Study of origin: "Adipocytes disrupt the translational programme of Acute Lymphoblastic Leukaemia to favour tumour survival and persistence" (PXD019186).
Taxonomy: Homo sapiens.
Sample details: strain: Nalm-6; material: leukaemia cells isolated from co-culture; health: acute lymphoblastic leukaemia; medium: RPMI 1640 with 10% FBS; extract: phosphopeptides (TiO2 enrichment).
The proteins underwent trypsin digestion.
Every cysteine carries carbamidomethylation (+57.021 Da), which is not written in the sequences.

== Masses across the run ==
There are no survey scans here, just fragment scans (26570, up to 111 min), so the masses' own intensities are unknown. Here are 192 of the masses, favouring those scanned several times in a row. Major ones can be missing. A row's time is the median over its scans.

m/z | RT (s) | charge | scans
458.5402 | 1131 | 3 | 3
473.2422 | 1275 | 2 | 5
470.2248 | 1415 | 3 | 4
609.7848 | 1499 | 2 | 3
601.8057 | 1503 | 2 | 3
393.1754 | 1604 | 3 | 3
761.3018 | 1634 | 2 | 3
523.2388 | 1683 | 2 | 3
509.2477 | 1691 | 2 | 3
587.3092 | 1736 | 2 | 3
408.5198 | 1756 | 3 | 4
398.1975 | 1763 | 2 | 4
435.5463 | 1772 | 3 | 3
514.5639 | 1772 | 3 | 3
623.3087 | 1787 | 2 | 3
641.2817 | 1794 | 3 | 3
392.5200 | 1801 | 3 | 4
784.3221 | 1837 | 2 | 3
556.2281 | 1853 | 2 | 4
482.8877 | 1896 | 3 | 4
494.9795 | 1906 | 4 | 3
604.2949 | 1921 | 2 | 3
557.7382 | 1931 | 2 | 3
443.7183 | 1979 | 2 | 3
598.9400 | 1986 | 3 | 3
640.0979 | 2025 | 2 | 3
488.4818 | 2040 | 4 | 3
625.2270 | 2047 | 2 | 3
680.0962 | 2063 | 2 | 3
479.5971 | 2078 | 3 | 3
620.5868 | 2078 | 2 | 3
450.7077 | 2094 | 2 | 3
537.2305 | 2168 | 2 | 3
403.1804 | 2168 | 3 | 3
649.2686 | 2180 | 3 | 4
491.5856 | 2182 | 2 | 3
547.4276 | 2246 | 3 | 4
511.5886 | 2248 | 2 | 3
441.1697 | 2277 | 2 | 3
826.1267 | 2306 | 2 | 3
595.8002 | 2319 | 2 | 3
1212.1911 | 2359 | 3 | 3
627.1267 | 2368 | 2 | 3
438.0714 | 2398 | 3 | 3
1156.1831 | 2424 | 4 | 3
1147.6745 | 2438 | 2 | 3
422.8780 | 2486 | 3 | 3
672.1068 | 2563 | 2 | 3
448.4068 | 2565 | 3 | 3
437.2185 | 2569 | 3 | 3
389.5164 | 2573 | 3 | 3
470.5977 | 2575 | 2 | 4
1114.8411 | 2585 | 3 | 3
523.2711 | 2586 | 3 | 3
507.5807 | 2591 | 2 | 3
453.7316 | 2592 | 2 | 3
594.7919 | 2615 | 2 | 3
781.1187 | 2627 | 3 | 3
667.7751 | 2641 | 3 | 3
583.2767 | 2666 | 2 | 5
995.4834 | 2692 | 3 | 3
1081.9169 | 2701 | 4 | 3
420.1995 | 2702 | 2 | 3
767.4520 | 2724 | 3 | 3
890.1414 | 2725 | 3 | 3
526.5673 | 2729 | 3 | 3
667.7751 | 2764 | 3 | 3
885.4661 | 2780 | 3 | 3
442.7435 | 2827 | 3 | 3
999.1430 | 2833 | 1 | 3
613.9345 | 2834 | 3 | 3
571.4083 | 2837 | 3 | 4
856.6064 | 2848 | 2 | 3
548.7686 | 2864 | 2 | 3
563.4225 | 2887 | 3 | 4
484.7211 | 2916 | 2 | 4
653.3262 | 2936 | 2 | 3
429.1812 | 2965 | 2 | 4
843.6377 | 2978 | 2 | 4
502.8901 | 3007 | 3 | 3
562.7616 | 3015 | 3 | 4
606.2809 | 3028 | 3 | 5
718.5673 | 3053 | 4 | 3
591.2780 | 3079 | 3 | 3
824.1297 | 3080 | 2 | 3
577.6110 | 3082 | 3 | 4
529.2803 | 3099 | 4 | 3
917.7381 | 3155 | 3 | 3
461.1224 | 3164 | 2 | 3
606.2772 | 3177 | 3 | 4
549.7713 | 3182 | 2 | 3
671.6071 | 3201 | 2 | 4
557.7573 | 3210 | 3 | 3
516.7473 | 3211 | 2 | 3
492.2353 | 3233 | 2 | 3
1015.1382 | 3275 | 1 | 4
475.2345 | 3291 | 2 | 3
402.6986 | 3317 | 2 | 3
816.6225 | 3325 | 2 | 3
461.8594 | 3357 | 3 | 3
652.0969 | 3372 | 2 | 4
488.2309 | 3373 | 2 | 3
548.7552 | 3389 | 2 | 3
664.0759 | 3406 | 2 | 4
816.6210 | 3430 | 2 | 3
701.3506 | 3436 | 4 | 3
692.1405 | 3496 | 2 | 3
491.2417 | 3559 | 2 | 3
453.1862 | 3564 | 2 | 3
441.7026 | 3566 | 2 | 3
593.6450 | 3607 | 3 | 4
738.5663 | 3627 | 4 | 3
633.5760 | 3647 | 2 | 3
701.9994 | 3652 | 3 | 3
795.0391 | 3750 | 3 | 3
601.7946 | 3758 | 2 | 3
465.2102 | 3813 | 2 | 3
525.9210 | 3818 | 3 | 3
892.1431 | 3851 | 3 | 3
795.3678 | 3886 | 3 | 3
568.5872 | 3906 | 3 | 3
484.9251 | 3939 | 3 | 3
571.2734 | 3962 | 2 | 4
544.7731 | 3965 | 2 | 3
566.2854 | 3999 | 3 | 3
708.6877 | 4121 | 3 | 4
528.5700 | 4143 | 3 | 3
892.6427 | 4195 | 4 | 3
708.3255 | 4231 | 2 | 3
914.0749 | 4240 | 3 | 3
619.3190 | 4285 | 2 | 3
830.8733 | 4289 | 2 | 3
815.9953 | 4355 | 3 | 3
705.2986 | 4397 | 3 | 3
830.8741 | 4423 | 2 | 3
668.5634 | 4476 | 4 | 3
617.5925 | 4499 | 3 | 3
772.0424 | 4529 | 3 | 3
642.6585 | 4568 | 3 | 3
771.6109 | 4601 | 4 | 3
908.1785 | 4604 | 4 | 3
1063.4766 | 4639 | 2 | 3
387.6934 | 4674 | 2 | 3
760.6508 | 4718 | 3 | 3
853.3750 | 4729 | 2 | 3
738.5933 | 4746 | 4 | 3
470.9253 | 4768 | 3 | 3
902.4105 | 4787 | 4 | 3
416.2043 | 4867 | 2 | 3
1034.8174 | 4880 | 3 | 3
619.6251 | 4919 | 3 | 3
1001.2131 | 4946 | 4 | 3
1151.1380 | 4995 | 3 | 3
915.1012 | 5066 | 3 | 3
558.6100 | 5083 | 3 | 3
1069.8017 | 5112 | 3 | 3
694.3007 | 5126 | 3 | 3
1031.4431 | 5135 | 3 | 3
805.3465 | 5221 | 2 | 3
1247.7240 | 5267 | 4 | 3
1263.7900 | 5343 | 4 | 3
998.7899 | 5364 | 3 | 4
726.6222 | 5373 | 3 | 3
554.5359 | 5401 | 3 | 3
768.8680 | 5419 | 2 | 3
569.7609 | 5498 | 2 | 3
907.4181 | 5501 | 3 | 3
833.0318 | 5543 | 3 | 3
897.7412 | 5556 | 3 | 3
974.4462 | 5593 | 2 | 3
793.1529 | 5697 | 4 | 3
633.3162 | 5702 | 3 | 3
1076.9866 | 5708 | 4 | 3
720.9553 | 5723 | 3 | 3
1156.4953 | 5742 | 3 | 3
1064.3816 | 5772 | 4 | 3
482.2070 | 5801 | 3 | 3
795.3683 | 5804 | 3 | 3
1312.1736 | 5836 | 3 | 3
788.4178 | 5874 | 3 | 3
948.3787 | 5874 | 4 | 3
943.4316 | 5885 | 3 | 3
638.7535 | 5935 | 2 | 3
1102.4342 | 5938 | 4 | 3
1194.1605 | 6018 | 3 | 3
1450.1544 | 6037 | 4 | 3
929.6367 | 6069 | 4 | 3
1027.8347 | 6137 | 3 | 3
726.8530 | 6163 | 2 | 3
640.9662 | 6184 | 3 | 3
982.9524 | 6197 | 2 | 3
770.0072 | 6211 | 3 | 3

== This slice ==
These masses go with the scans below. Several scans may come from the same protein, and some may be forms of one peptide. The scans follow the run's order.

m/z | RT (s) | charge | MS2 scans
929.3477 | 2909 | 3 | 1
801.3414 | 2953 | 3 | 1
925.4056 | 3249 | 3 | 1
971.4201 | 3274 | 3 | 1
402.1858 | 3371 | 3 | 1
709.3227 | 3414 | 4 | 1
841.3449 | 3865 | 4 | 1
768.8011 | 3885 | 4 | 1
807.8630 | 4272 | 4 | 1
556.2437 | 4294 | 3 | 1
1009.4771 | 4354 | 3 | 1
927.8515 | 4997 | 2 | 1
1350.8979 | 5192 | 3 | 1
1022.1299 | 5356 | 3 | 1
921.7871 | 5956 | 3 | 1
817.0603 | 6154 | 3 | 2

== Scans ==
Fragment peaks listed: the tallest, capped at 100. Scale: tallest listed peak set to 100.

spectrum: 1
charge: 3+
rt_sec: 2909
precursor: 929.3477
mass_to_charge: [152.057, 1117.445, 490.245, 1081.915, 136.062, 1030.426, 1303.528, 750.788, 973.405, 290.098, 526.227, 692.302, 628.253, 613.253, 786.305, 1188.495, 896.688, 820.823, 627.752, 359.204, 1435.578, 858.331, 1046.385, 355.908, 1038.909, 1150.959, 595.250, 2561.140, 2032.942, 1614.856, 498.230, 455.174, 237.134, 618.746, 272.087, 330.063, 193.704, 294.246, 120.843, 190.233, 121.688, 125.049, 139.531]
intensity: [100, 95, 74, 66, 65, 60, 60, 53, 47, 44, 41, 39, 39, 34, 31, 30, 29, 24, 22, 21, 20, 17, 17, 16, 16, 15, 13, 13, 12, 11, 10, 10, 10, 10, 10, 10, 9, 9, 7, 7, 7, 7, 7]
Candidate: SSDVHSSGSSDAHMDASGPS[+79.9663]DSDMPSR
Probability: 98%
From: U2 snRNP-associated SURP motif-containing protein (U2SURP, O15042)
What each peak is: y3 +PSR 359.204, y4 +M 490.245, y6 +SD 692.302, b3 +SSD 290.098, b5 +VH 526.227, b6 +S 613.253, b12 1117.445, b13^2+ +H 627.752, b15^2+ +MD 750.788, b16^2+ +A 786.305, b18^2+ +SG 858.331, y9-H3PO4 973.405, y10-H3PO4 1030.426, y12-H3PO4 1188.495, y13-H3PO4 1303.528, y22-H3PO4^2+ 1081.915, b3-H2O 272.087, b6-H2O 595.250, b13-H2O^2+ 618.746, b17-H2O^2+ 820.823, a5 498.230, prec-H3PO4^3+ 896.688, internal VH 237.134

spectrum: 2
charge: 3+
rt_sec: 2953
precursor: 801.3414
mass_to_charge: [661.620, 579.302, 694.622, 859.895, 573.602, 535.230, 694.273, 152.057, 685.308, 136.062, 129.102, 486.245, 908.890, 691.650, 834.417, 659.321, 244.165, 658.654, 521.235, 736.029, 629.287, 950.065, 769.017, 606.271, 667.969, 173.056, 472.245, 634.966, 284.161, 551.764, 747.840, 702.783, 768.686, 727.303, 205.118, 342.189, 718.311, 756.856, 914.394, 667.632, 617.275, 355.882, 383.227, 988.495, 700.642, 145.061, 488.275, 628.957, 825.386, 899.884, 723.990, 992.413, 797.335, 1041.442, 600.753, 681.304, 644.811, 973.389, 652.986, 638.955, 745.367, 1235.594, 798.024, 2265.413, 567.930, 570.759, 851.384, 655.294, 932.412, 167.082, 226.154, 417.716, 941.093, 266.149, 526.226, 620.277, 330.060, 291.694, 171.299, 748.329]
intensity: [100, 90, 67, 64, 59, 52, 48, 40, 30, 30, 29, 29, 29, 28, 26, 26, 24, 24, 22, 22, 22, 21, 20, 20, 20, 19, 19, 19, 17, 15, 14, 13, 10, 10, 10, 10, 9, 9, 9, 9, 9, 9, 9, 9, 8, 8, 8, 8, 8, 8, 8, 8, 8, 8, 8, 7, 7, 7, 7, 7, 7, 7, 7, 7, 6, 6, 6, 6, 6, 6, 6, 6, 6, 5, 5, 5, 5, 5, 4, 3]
Candidate: RGQPAS[+79.9663]PSAHMVSHSHS[+79.9663]PSVVS
Probability: 85%
Other possibilities: another sequence or form (15%)
From: Transcription cofactor vestigial-like protein 4 (VGLL4, Q14135)
What each peak is: y2 +VS 205.118, y5 +PSV 488.275, b3 +RGQ 342.189, b9 932.412, b10^2+ +H 535.230, b11^2+ +M 600.753, y12-H3PO4 1235.594, y18-H2O^2+ 973.389, b6-H3PO4 579.302, b9-H3PO4 834.417, b9-H2O 914.394, b9-H3PO4^2+ 417.716, b10-H3PO4^2+ 486.245, b10-H2O^2+ 526.226, b11-H3PO4^2+ 551.764, b13-H3PO4^2+ 644.811, b15-H3PO4^2+ 756.856, b15-NH3^2+ 797.335, b16-H3PO4^2+ 825.386, b17-H3PO4^2+ 908.890, prec-H3PO4^3+ 768.686, internal PSV-H2O 266.149, internal PSV 284.161, internal PSVV 383.227, prec-H3PO4^3+ iso1 769.017

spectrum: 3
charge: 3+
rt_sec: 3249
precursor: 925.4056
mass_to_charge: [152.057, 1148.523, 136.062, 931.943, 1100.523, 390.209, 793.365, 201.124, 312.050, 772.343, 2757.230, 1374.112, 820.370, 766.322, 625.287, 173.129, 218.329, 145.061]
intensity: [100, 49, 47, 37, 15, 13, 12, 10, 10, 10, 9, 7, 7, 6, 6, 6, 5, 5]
Candidate: LSSGDPSTS[+79.9663]PSLSQTTPSKDTDDQSR
Probability: 35%
Other possibilities: LSSGDPS[+79.9663]TSPSLSQTTPSKDTDDQSR (10%); LSS[+79.9663]GDPSTSPSLSQTTPSKDTDDQSR (10%); another sequence or form (45%)
Positional isomers that this scan does not fully resolve.
From: Protein phosphatase EYA3 (EYA3, Q99504), if the peptide is right
What each peak is (first sequence): y3 +QSR 390.209, y10 1148.523, y11^2+ +T 625.287, y17^2+ 931.943, b2 +LS 201.124, a2 173.129

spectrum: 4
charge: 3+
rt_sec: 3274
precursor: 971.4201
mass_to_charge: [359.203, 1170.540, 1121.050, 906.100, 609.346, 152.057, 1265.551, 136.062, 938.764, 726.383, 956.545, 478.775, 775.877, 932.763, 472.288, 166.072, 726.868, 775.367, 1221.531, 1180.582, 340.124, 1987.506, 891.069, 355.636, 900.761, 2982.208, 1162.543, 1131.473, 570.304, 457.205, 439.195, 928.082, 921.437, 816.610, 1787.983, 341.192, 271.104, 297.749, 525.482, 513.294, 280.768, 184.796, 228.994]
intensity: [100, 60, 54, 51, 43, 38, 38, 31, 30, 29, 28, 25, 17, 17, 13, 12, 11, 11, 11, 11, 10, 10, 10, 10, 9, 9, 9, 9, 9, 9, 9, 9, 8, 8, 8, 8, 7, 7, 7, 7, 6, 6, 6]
Candidate: SGSGSVGNGSSRYS[+79.9663]PSQNS[+79.9663]PIHHIPSR
Probability: 60%
Other possibilities: SGSGSVGNGSS[+79.9663]RYSPSQNS[+79.9663]PIHHIPSR (10%); SGSGSVGNGS[+79.9663]SRYSPSQNS[+79.9663]PIHHIPSR (10%); another sequence or form (20%)
Positional isomers that this scan does not fully resolve.
From: Bcl-2-associated transcription factor 1 (BCLAF1, Q9NYF8)
What each peak is (first sequence): y3 +PSR 359.203, y4 +I 472.288, y5 +H 609.346, y8 +PIH 956.545, y8^2+ 478.775, y13^2+ 775.367, y3-H2O 341.192, y10-H3PO4^2+ 570.304, y13-H3PO4^2+ 726.383, y21-H3PO4^2+ 1170.540, b4-H2O 271.104, b6-H2O 457.205, b14-H3PO4 1265.551, prec-H3PO4^3+ 938.764

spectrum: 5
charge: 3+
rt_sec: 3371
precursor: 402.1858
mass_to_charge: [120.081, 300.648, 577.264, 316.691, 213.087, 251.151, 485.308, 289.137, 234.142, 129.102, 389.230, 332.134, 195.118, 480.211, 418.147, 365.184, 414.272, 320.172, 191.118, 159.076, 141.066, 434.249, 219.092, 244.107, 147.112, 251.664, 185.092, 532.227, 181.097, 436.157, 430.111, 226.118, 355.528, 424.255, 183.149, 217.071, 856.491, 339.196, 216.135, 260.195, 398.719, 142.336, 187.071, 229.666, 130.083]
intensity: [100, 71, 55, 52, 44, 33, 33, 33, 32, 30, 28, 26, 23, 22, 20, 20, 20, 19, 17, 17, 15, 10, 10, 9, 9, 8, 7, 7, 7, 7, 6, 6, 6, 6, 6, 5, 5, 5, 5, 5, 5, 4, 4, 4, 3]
Candidate: IHS[+79.9663]PIPDMSK
Probability: 99%
From: Zinc finger CCHC domain-containing protein 8 (ZCCHC8, Q6NZY4)
What each peak is: y1 +K 147.112, y2 +S 234.142, y3 +M 365.184, y4 +D 480.211, y5 +P 577.264, y5^2+ 289.137, b2 +IH 251.151, b3 +S[+79.9663] 418.147, y1-H2O 129.102, y2-H2O 216.135, b3-H3PO4 320.172

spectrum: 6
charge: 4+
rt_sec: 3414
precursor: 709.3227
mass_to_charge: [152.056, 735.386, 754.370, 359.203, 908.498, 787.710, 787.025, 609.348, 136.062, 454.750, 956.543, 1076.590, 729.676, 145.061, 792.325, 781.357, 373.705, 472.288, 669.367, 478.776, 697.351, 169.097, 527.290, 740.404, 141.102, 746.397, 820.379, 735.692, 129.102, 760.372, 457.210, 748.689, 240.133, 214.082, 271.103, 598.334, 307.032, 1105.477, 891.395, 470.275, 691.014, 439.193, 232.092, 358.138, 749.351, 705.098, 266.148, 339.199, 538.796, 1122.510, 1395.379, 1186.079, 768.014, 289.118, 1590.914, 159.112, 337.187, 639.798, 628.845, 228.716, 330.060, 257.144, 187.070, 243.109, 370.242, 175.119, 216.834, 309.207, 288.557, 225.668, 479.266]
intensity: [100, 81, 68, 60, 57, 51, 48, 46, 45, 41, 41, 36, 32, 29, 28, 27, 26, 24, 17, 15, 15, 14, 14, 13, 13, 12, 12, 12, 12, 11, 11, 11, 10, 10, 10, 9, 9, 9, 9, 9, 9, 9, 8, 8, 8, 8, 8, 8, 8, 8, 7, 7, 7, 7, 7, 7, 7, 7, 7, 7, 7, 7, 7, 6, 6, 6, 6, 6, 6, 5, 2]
Candidate: SGSGSVGN[+0.9840]GSSRY[+79.9663]SPSQNSPIHHIPSR as its M+1 isotope
Probability: 60%
Other possibilities: SGSGSVGNGSSRYS[+79.9663]PSQNSPIHHIPSR as its M+2 isotope (15%); another sequence or form (25%)
From: Bcl-2-associated transcription factor 1 (BCLAF1, Q9NYF8), if the peptide is right
What each peak is (first sequence): y1 +R 175.119, y3 +PS 359.203, y4 +I 472.288, y5 +H 609.348, y6 +H 746.397, y6^2+ 373.705, y8 +PI 956.543, y8^2+ 478.776, y13^2+ 735.386, y19^3+ 729.676, y20^3+ +N[+0.9840] 768.014, y21^3+ +G 787.025, b2 +SG 145.061, b3 +S 232.092, b4 +G 289.118, b3-H2O 214.082, b4-H2O 271.103, b5-H2O 358.138, b6-H2O 457.210

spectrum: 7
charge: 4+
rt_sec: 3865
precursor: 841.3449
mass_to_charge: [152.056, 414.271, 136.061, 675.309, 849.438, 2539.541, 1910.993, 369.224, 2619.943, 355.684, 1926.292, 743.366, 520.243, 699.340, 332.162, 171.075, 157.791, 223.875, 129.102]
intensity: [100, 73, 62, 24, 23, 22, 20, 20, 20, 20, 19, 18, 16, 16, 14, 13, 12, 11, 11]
Candidate: KQEAQNEQT[+79.9663]SEPSNMDGNSGDADCFQPAVK
Probability: 20%
Other possibilities: KQEAQNEQTS[+79.9663]EPSNMDGNSGDADCFQPAVK (15%); KQEAQNEQTSEPS[+79.9663]NMDGNSGDADCFQPAVK (10%); KQEAQNEQTSEPSNMDGNS[+79.9663]GDADCFQPAVK (10%); another sequence or form (45%)
Positional isomers that this scan does not fully resolve.
From: General transcription factor IIH subunit 1 (GTF2H1, P32780), if the peptide is right
What each peak is (first sequence): y4 414.271, y7 +CFQ 849.438, b6 699.340, y1-H2O 129.102, b9-H3PO4^2+ 520.243

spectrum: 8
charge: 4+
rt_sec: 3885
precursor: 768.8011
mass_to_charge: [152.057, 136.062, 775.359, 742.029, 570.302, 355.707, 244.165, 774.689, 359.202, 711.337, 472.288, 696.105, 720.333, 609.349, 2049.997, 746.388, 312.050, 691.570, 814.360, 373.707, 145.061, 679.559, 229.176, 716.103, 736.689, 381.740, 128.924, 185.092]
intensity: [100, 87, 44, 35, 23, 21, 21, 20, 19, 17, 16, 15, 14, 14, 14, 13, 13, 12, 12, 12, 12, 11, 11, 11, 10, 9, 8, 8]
Candidate: SGSGS[+79.9663]VGNGS[+79.9663]S[+79.9663]RYSPSQNS[+79.9663]PIHHIPSR
Probability: 40%
Other possibilities: SGSGS[+79.9663]VGNGSS[+79.9663]RYSPS[+79.9663]QNS[+79.9663]PIHHIPSR (5%); SGSGS[+79.9663]VGNGS[+79.9663]SRYSPS[+79.9663]QNS[+79.9663]PIHHIPSR (5%); SGSGS[+79.9663]VGNGSS[+79.9663]RYS[+79.9663]PS[+79.9663]QNSPIHHIPSR (5%); another sequence or form (45%)
Positional isomers that this scan does not fully resolve.
From: Bcl-2-associated transcription factor 1 (BCLAF1, Q9NYF8), if the peptide is right
What each peak is (first sequence): y3 +PSR 359.202, y4 +I 472.288, y5 +H 609.349, y6^2+ +H 373.707, y13^2+ 775.359, b2 +SG 145.061, y10-H3PO4^2+ 570.302

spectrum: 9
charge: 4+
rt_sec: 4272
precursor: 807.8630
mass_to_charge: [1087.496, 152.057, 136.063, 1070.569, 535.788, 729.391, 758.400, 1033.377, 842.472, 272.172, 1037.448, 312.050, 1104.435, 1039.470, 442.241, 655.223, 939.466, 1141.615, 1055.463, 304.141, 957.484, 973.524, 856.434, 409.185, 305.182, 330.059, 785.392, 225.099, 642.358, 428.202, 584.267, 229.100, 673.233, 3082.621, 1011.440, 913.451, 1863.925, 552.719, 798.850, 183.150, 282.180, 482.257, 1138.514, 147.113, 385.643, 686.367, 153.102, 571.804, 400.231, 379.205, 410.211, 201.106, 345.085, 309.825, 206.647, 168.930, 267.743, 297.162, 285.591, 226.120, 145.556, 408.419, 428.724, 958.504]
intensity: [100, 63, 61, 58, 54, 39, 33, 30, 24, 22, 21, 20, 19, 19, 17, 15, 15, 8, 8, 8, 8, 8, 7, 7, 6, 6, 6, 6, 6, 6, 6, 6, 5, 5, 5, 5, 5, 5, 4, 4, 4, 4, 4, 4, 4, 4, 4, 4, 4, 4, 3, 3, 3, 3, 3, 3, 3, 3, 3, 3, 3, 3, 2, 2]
Candidate: SPHSPS[+79.9663]PIATPPSQSSSCSDAPMLSTVHSAK
Probability: 80%
Other possibilities: SPHS[+79.9663]PSPIATPPSQSSSCSDAPMLSTVHSAK (10%); S[+79.9663]PHSPSPIATPPSQSSSCSDAPMLSTVHSAK (10%)
Positional isomers that this scan does not fully resolve.
From: Bcl-2-associated transcription factor 1 (BCLAF1, Q9NYF8)
What each peak is (first sequence): y1 +K 147.113, y3 +SA 305.182, y4 +H 442.241, y6 +TV 642.358, y7 +S 729.391, y8 +L 842.472, y9 +M 973.524, y10 +P 1070.569, y10^2+ 535.788, y11 +A 1141.615, y21^2+ 1087.496, b4 409.185, b6 +PS[+79.9663] 673.233, b7^2+ +P 385.643, b10 +IAT 1055.463, b3-H2O 304.141, b6-H2O 655.223, b8-H3PO4 785.392, b9-H3PO4 856.434, b9-H3PO4^2+ 428.724, b10-H3PO4 957.484, b10-H2O 1037.448, internal PM-CO 201.106, internal HS 225.099, internal PM 229.100, internal PIA 282.180, internal PPSQSS 584.267

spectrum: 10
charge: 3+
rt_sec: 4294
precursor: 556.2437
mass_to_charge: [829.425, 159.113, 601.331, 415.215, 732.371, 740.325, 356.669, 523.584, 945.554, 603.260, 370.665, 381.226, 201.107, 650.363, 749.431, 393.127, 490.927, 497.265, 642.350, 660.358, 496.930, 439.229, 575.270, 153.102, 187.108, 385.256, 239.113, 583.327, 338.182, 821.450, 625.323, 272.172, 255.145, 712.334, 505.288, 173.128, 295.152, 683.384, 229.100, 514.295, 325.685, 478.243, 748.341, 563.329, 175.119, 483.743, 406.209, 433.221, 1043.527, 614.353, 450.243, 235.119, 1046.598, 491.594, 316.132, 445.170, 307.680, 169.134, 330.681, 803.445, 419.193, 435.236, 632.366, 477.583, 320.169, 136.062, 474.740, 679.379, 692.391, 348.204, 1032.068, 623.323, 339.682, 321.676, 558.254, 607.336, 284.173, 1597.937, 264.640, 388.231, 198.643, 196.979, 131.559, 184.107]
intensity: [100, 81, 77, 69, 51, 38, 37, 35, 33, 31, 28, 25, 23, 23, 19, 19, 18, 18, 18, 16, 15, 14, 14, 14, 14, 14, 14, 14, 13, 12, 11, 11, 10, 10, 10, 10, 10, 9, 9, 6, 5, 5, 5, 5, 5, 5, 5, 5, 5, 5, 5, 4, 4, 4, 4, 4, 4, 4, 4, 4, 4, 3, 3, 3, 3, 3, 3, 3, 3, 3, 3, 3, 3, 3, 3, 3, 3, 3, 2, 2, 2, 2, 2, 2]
Candidate: S[+79.9663]RS[+79.9663]PLHPMSEIPR
Probability: 99%
From: E3 ubiquitin-protein ligase RLIM (RLIM, Q9NVW2)
What each peak is: y1 +R 175.119, y2 +P 272.172, y3 +I 385.256, y4 +E 514.295, y5 +S 601.331, y6 +M 732.371, y7 +P 829.425, y7^2+ 415.215, y8^2+ +H 483.743, y2-NH3 255.145, y7-H2O^2+ 406.209, y8-H2O^2+ 474.740, y11-H3PO4^2+ 623.323, b3-H3PO4 393.127, b5-H3PO4 603.260, b6-H3PO4 740.325, b6-H3PO4^2+ 370.665, b7-H3PO4^2+ 419.193, prec-H3PO4^3+ 523.584, internal PM-CO 201.107, internal PM 229.100, internal HP 235.119, internal PMS 316.132, internal PLH 348.204

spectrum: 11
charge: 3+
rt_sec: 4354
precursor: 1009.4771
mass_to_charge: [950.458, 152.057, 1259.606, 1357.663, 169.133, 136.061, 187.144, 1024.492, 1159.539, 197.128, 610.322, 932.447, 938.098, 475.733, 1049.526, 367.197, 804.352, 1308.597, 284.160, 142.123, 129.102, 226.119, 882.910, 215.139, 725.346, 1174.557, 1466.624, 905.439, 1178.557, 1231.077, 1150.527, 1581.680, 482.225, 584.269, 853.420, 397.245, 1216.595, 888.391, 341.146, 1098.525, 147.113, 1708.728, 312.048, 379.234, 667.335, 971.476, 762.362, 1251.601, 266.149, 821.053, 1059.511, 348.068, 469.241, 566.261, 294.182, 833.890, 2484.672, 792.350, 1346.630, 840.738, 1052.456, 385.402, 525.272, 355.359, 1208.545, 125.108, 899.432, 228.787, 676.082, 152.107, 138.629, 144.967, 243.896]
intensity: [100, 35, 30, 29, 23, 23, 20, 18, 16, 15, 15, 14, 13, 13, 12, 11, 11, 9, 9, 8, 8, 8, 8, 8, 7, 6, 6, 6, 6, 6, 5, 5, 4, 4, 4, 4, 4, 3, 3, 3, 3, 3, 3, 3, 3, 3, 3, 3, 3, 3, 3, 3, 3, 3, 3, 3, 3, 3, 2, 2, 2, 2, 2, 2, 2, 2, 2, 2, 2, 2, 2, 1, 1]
Candidate: LTPVSLSNS[+79.9663]PIKGADCQEVPQDKDGYK
Probability: 70%
Other possibilities: LTPVSLS[+79.9663]NSPIKGADCQEVPQDKDGYK (25%)
Positional isomers that this scan does not fully resolve.
From: Transcriptional regulator ATRX (ATRX, P46100)
What each peak is (first sequence): y1 +K 147.113, y3 +GY 367.197, y4 +D 482.225, y5 +K 610.322, y6 +D 725.346, y8 +PQ 950.458, y8^2+ 475.733, y9 +V 1049.526, y9^2+ 525.272, y10 +E 1178.557, y13 +DCQ 1581.680, y18^2+ 1024.492, y23^2+ 1308.597, y25^3+ +PV 938.098, b2 +LT 215.139, y1-H2O 129.102, y8-H2O 932.447, y21-H3PO4^2+ 1159.539, y23-H3PO4^2+ 1259.606, b2-H2O 197.128, b3-H2O 294.182, a2 187.144, internal PQ 226.119, internal PVS-H2O 266.149, internal PVS 284.160, internal PQD 341.146, internal PVSL 397.245, internal PQDK 469.241, internal PQDKD 584.269

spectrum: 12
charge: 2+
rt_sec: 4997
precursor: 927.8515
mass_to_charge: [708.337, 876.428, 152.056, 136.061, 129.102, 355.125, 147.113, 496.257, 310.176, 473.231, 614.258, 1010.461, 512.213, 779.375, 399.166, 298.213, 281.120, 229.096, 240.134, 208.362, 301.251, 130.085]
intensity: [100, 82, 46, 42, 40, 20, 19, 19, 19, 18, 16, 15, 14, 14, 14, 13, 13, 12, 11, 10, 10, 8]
Candidate: ATSSS[+79.9663]NPSS[+79.9663]PAPDWYK
Probability: 40%
Other possibilities: ATSS[+79.9663]SNPSS[+79.9663]PAPDWYK (15%); ATS[+79.9663]SSNPSS[+79.9663]PAPDWYK (10%); AT[+79.9663]SSSNPSS[+79.9663]PAPDWYK (10%); another sequence or form (25%)
Positional isomers that this scan does not fully resolve.
From: Transcriptional regulator ATRX (ATRX, P46100), if the peptide is right
What each peak is (first sequence): y1 +K 147.113, y2 +Y 310.176, y3 +W 496.257, y5 +PD 708.337, y6 +A 779.375, y7 +P 876.428, y10^2+ +PSS[+79.9663] 614.258, y1-H2O 129.102, y1-NH3 130.085, y8-H3PO4^2+ 473.231, internal PDW 399.166

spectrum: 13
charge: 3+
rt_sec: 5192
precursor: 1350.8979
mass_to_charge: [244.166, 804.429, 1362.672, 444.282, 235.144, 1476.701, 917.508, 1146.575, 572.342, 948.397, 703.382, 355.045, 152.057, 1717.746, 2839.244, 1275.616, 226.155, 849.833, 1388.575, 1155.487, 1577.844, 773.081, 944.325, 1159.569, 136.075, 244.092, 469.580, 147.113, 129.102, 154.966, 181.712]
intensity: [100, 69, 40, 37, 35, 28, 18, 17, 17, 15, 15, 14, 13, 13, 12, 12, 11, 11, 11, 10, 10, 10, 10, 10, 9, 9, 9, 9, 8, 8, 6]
Candidate: YVES[+79.9663]DDEKPLDDETVNEDASNENSENDITMQSLPK
Probability: 85%
Other possibilities: another sequence or form (15%)
From: Transcriptional regulator ATRX (ATRX, P46100)
What each peak is: y1 +K 147.113, y2 +P 244.166, y4 +SL 444.282, y5 +Q 572.342, y6 +M 703.382, y7 +T 804.429, y8 +I 917.508, y10 +ND 1146.575, y11 +E 1275.616, y12 +S 1362.672, y13 +N 1476.701, y1-H2O 129.102, y2-H2O 226.155, b8-H3PO4 948.397, b12-H3PO4 1388.575, b14-H2O^2+ 849.833, b15-H3PO4 1717.746, a2 235.144, internal NE 244.092, immonium Y 136.075

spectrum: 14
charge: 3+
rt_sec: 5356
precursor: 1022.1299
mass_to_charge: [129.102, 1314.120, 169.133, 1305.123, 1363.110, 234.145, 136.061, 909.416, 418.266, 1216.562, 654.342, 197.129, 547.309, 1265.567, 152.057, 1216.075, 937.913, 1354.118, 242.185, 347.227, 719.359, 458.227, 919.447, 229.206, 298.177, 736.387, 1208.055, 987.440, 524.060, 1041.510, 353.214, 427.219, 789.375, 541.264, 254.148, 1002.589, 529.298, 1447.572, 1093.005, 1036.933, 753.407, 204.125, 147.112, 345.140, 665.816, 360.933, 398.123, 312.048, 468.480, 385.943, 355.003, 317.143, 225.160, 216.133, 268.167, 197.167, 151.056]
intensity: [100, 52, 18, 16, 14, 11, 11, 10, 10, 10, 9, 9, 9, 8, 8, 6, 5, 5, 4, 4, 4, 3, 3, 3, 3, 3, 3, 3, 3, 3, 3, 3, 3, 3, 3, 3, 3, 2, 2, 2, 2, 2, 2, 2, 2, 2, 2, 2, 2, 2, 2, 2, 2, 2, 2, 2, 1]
Candidate: IKPVTENLVLSSHTGFCQS[+79.9663]S[+79.9663]GDEALSK
Probability: 20%
Other possibilities: IKPVT[+79.9663]ENLVLSSHTGFCQS[+79.9663]SGDEALSK (10%); IKPVT[+79.9663]ENLVLSSHTGFCQSS[+79.9663]GDEALSK (10%); IKPVTENLVLSS[+79.9663]HTGFCQS[+79.9663]SGDEALSK (10%); another sequence or form (50%)
Positional isomers that this scan does not fully resolve.
From: Transcriptional regulator ATRX (ATRX, P46100), if the peptide is right
What each peak is (first sequence): y1 +K 147.112, y2 +S 234.145, y3 +L 347.227, y4 +A 418.266, y5 +E 547.309, y7 +GD 719.359, b2 +IK 242.185, y1-H2O 129.102, y2-H2O 216.133, y5-H2O 529.298, y13-H3PO4 1447.572, y25-H3PO4^2+ 1363.110, b2-NH3 225.160

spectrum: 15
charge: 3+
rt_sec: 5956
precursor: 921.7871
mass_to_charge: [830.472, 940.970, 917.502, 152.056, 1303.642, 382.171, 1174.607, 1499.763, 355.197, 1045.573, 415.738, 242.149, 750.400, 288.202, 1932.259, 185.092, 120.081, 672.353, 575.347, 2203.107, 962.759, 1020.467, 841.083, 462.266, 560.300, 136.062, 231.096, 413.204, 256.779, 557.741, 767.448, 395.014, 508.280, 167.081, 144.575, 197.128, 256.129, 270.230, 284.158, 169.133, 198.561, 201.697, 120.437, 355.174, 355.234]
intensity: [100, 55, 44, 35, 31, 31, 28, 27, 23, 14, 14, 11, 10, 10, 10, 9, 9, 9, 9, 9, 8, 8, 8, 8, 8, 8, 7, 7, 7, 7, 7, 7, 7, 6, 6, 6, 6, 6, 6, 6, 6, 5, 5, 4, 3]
Candidate: VTTEIQLPSQS[+79.9663]PVEEQSPASLSSLR
Probability: 75%
Other possibilities: VTTEIQLPS[+79.9663]QSPVEEQSPASLSSLR (15%)
Positional isomers that this scan does not fully resolve.
From: LIM domain only protein 7 (LMO7, Q8WWI1)
What each peak is (first sequence): y2 +LR 288.202, y4 +SS 462.266, y5 +L 575.347, y8 +PAS 830.472, y8^2+ 415.738, y9 +S 917.502, y10 +Q 1045.573, y11 +E 1174.607, y12 +E 1303.642, y14 +PV 1499.763, b6 672.353, y18-H3PO4^2+ 940.970, b3-H2O 284.158, b4-H2O 413.204, internal PS-H2O 167.081, internal PV-CO 169.133, internal PS 185.092, internal PV 197.128, internal TE 231.096, internal IQ 242.149, internal SPA 256.129, internal IQL 355.234

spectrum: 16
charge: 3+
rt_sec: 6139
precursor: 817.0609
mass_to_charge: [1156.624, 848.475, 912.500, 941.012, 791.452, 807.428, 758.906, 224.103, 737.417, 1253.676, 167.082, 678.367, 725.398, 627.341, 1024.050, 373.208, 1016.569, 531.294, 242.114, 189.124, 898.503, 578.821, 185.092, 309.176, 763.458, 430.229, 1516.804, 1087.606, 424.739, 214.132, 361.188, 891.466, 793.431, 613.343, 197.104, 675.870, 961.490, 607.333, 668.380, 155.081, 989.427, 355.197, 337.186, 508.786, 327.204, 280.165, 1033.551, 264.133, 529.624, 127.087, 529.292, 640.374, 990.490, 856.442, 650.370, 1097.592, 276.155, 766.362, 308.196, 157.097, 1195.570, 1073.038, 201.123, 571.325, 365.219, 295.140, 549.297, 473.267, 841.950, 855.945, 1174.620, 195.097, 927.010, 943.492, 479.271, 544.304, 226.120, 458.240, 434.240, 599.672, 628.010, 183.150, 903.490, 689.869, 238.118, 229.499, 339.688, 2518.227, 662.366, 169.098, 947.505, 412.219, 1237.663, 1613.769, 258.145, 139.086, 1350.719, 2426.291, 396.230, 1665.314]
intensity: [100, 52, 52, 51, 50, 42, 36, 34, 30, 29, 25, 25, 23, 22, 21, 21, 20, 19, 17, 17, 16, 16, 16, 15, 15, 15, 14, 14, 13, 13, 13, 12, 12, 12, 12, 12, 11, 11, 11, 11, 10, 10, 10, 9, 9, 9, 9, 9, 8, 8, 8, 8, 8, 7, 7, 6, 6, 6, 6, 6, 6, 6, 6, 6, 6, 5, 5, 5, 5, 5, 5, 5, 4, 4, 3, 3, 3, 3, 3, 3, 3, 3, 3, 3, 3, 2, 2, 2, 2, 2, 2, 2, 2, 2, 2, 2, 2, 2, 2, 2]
Candidate: none found

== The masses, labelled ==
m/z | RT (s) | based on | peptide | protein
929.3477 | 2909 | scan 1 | SSDVHSSGSSDAHMDASGPS[+79.9663]DSDMPSR | U2SURP
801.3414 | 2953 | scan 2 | RGQPAS[+79.9663]PSAHMVSHSHS[+79.9663]PSVVS | VGLL4
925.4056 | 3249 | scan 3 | LSSGDPSTS[+79.9663]PSLSQTTPSKDTDDQSR (only a guess) | EYA3, if the peptide is right
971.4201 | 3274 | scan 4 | SGSGSVGNGSSRYS[+79.9663]PSQNS[+79.9663]PIHHIPSR (site uncertain) | BCLAF1
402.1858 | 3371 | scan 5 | IHS[+79.9663]PIPDMSK | ZCCHC8
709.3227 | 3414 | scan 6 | SGSGSVGN[+0.9840]GSSRY[+79.9663]SPSQNSPIHHIPSR as its M+1 isotope (uncertain) | BCLAF1, if the peptide is right
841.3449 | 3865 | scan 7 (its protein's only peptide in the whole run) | KQEAQNEQT[+79.9663]SEPSNMDGNSGDADCFQPAVK (only a guess) | GTF2H1, if the peptide is right (rests on one peptide)
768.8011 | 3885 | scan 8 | SGSGS[+79.9663]VGNGS[+79.9663]S[+79.9663]RYSPSQNS[+79.9663]PIHHIPSR (only a guess) | BCLAF1, if the peptide is right
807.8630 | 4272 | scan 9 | SPHSPS[+79.9663]PIATPPSQSSSCSDAPMLSTVHSAK (site uncertain) | BCLAF1
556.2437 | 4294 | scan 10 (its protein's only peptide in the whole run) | S[+79.9663]RS[+79.9663]PLHPMSEIPR | RLIM (rests on one peptide)
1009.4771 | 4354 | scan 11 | LTPVSLSNS[+79.9663]PIKGADCQEVPQDKDGYK (site uncertain) | ATRX
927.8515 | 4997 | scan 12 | ATSSS[+79.9663]NPSS[+79.9663]PAPDWYK (only a guess) | ATRX, if the peptide is right
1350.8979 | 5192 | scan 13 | YVES[+79.9663]DDEKPLDDETVNEDASNENSENDITMQSLPK | ATRX
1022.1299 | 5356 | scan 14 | IKPVTENLVLSSHTGFCQS[+79.9663]S[+79.9663]GDEALSK (only a guess) | ATRX, if the peptide is right
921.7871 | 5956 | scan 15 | VTTEIQLPSQS[+79.9663]PVEEQSPASLSSLR (site uncertain) | LMO7
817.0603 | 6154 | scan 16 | unlabelled | -

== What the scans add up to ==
- Scans 4 and 9: 2 peptides of Bcl-2-associated transcription factor 1 (BCLAF1, Q9NYF8). These scans cover residues 225-255 and 272-298 of its 920 residues. Scans 6 and 8 may belong here too.
- Scans 11 and 13: 2 peptides of Transcriptional regulator ATRX (ATRX, P46100). These scans cover residues 89-123 and 590-616 of its 2492 residues. Scans 12 and 14 may belong here too.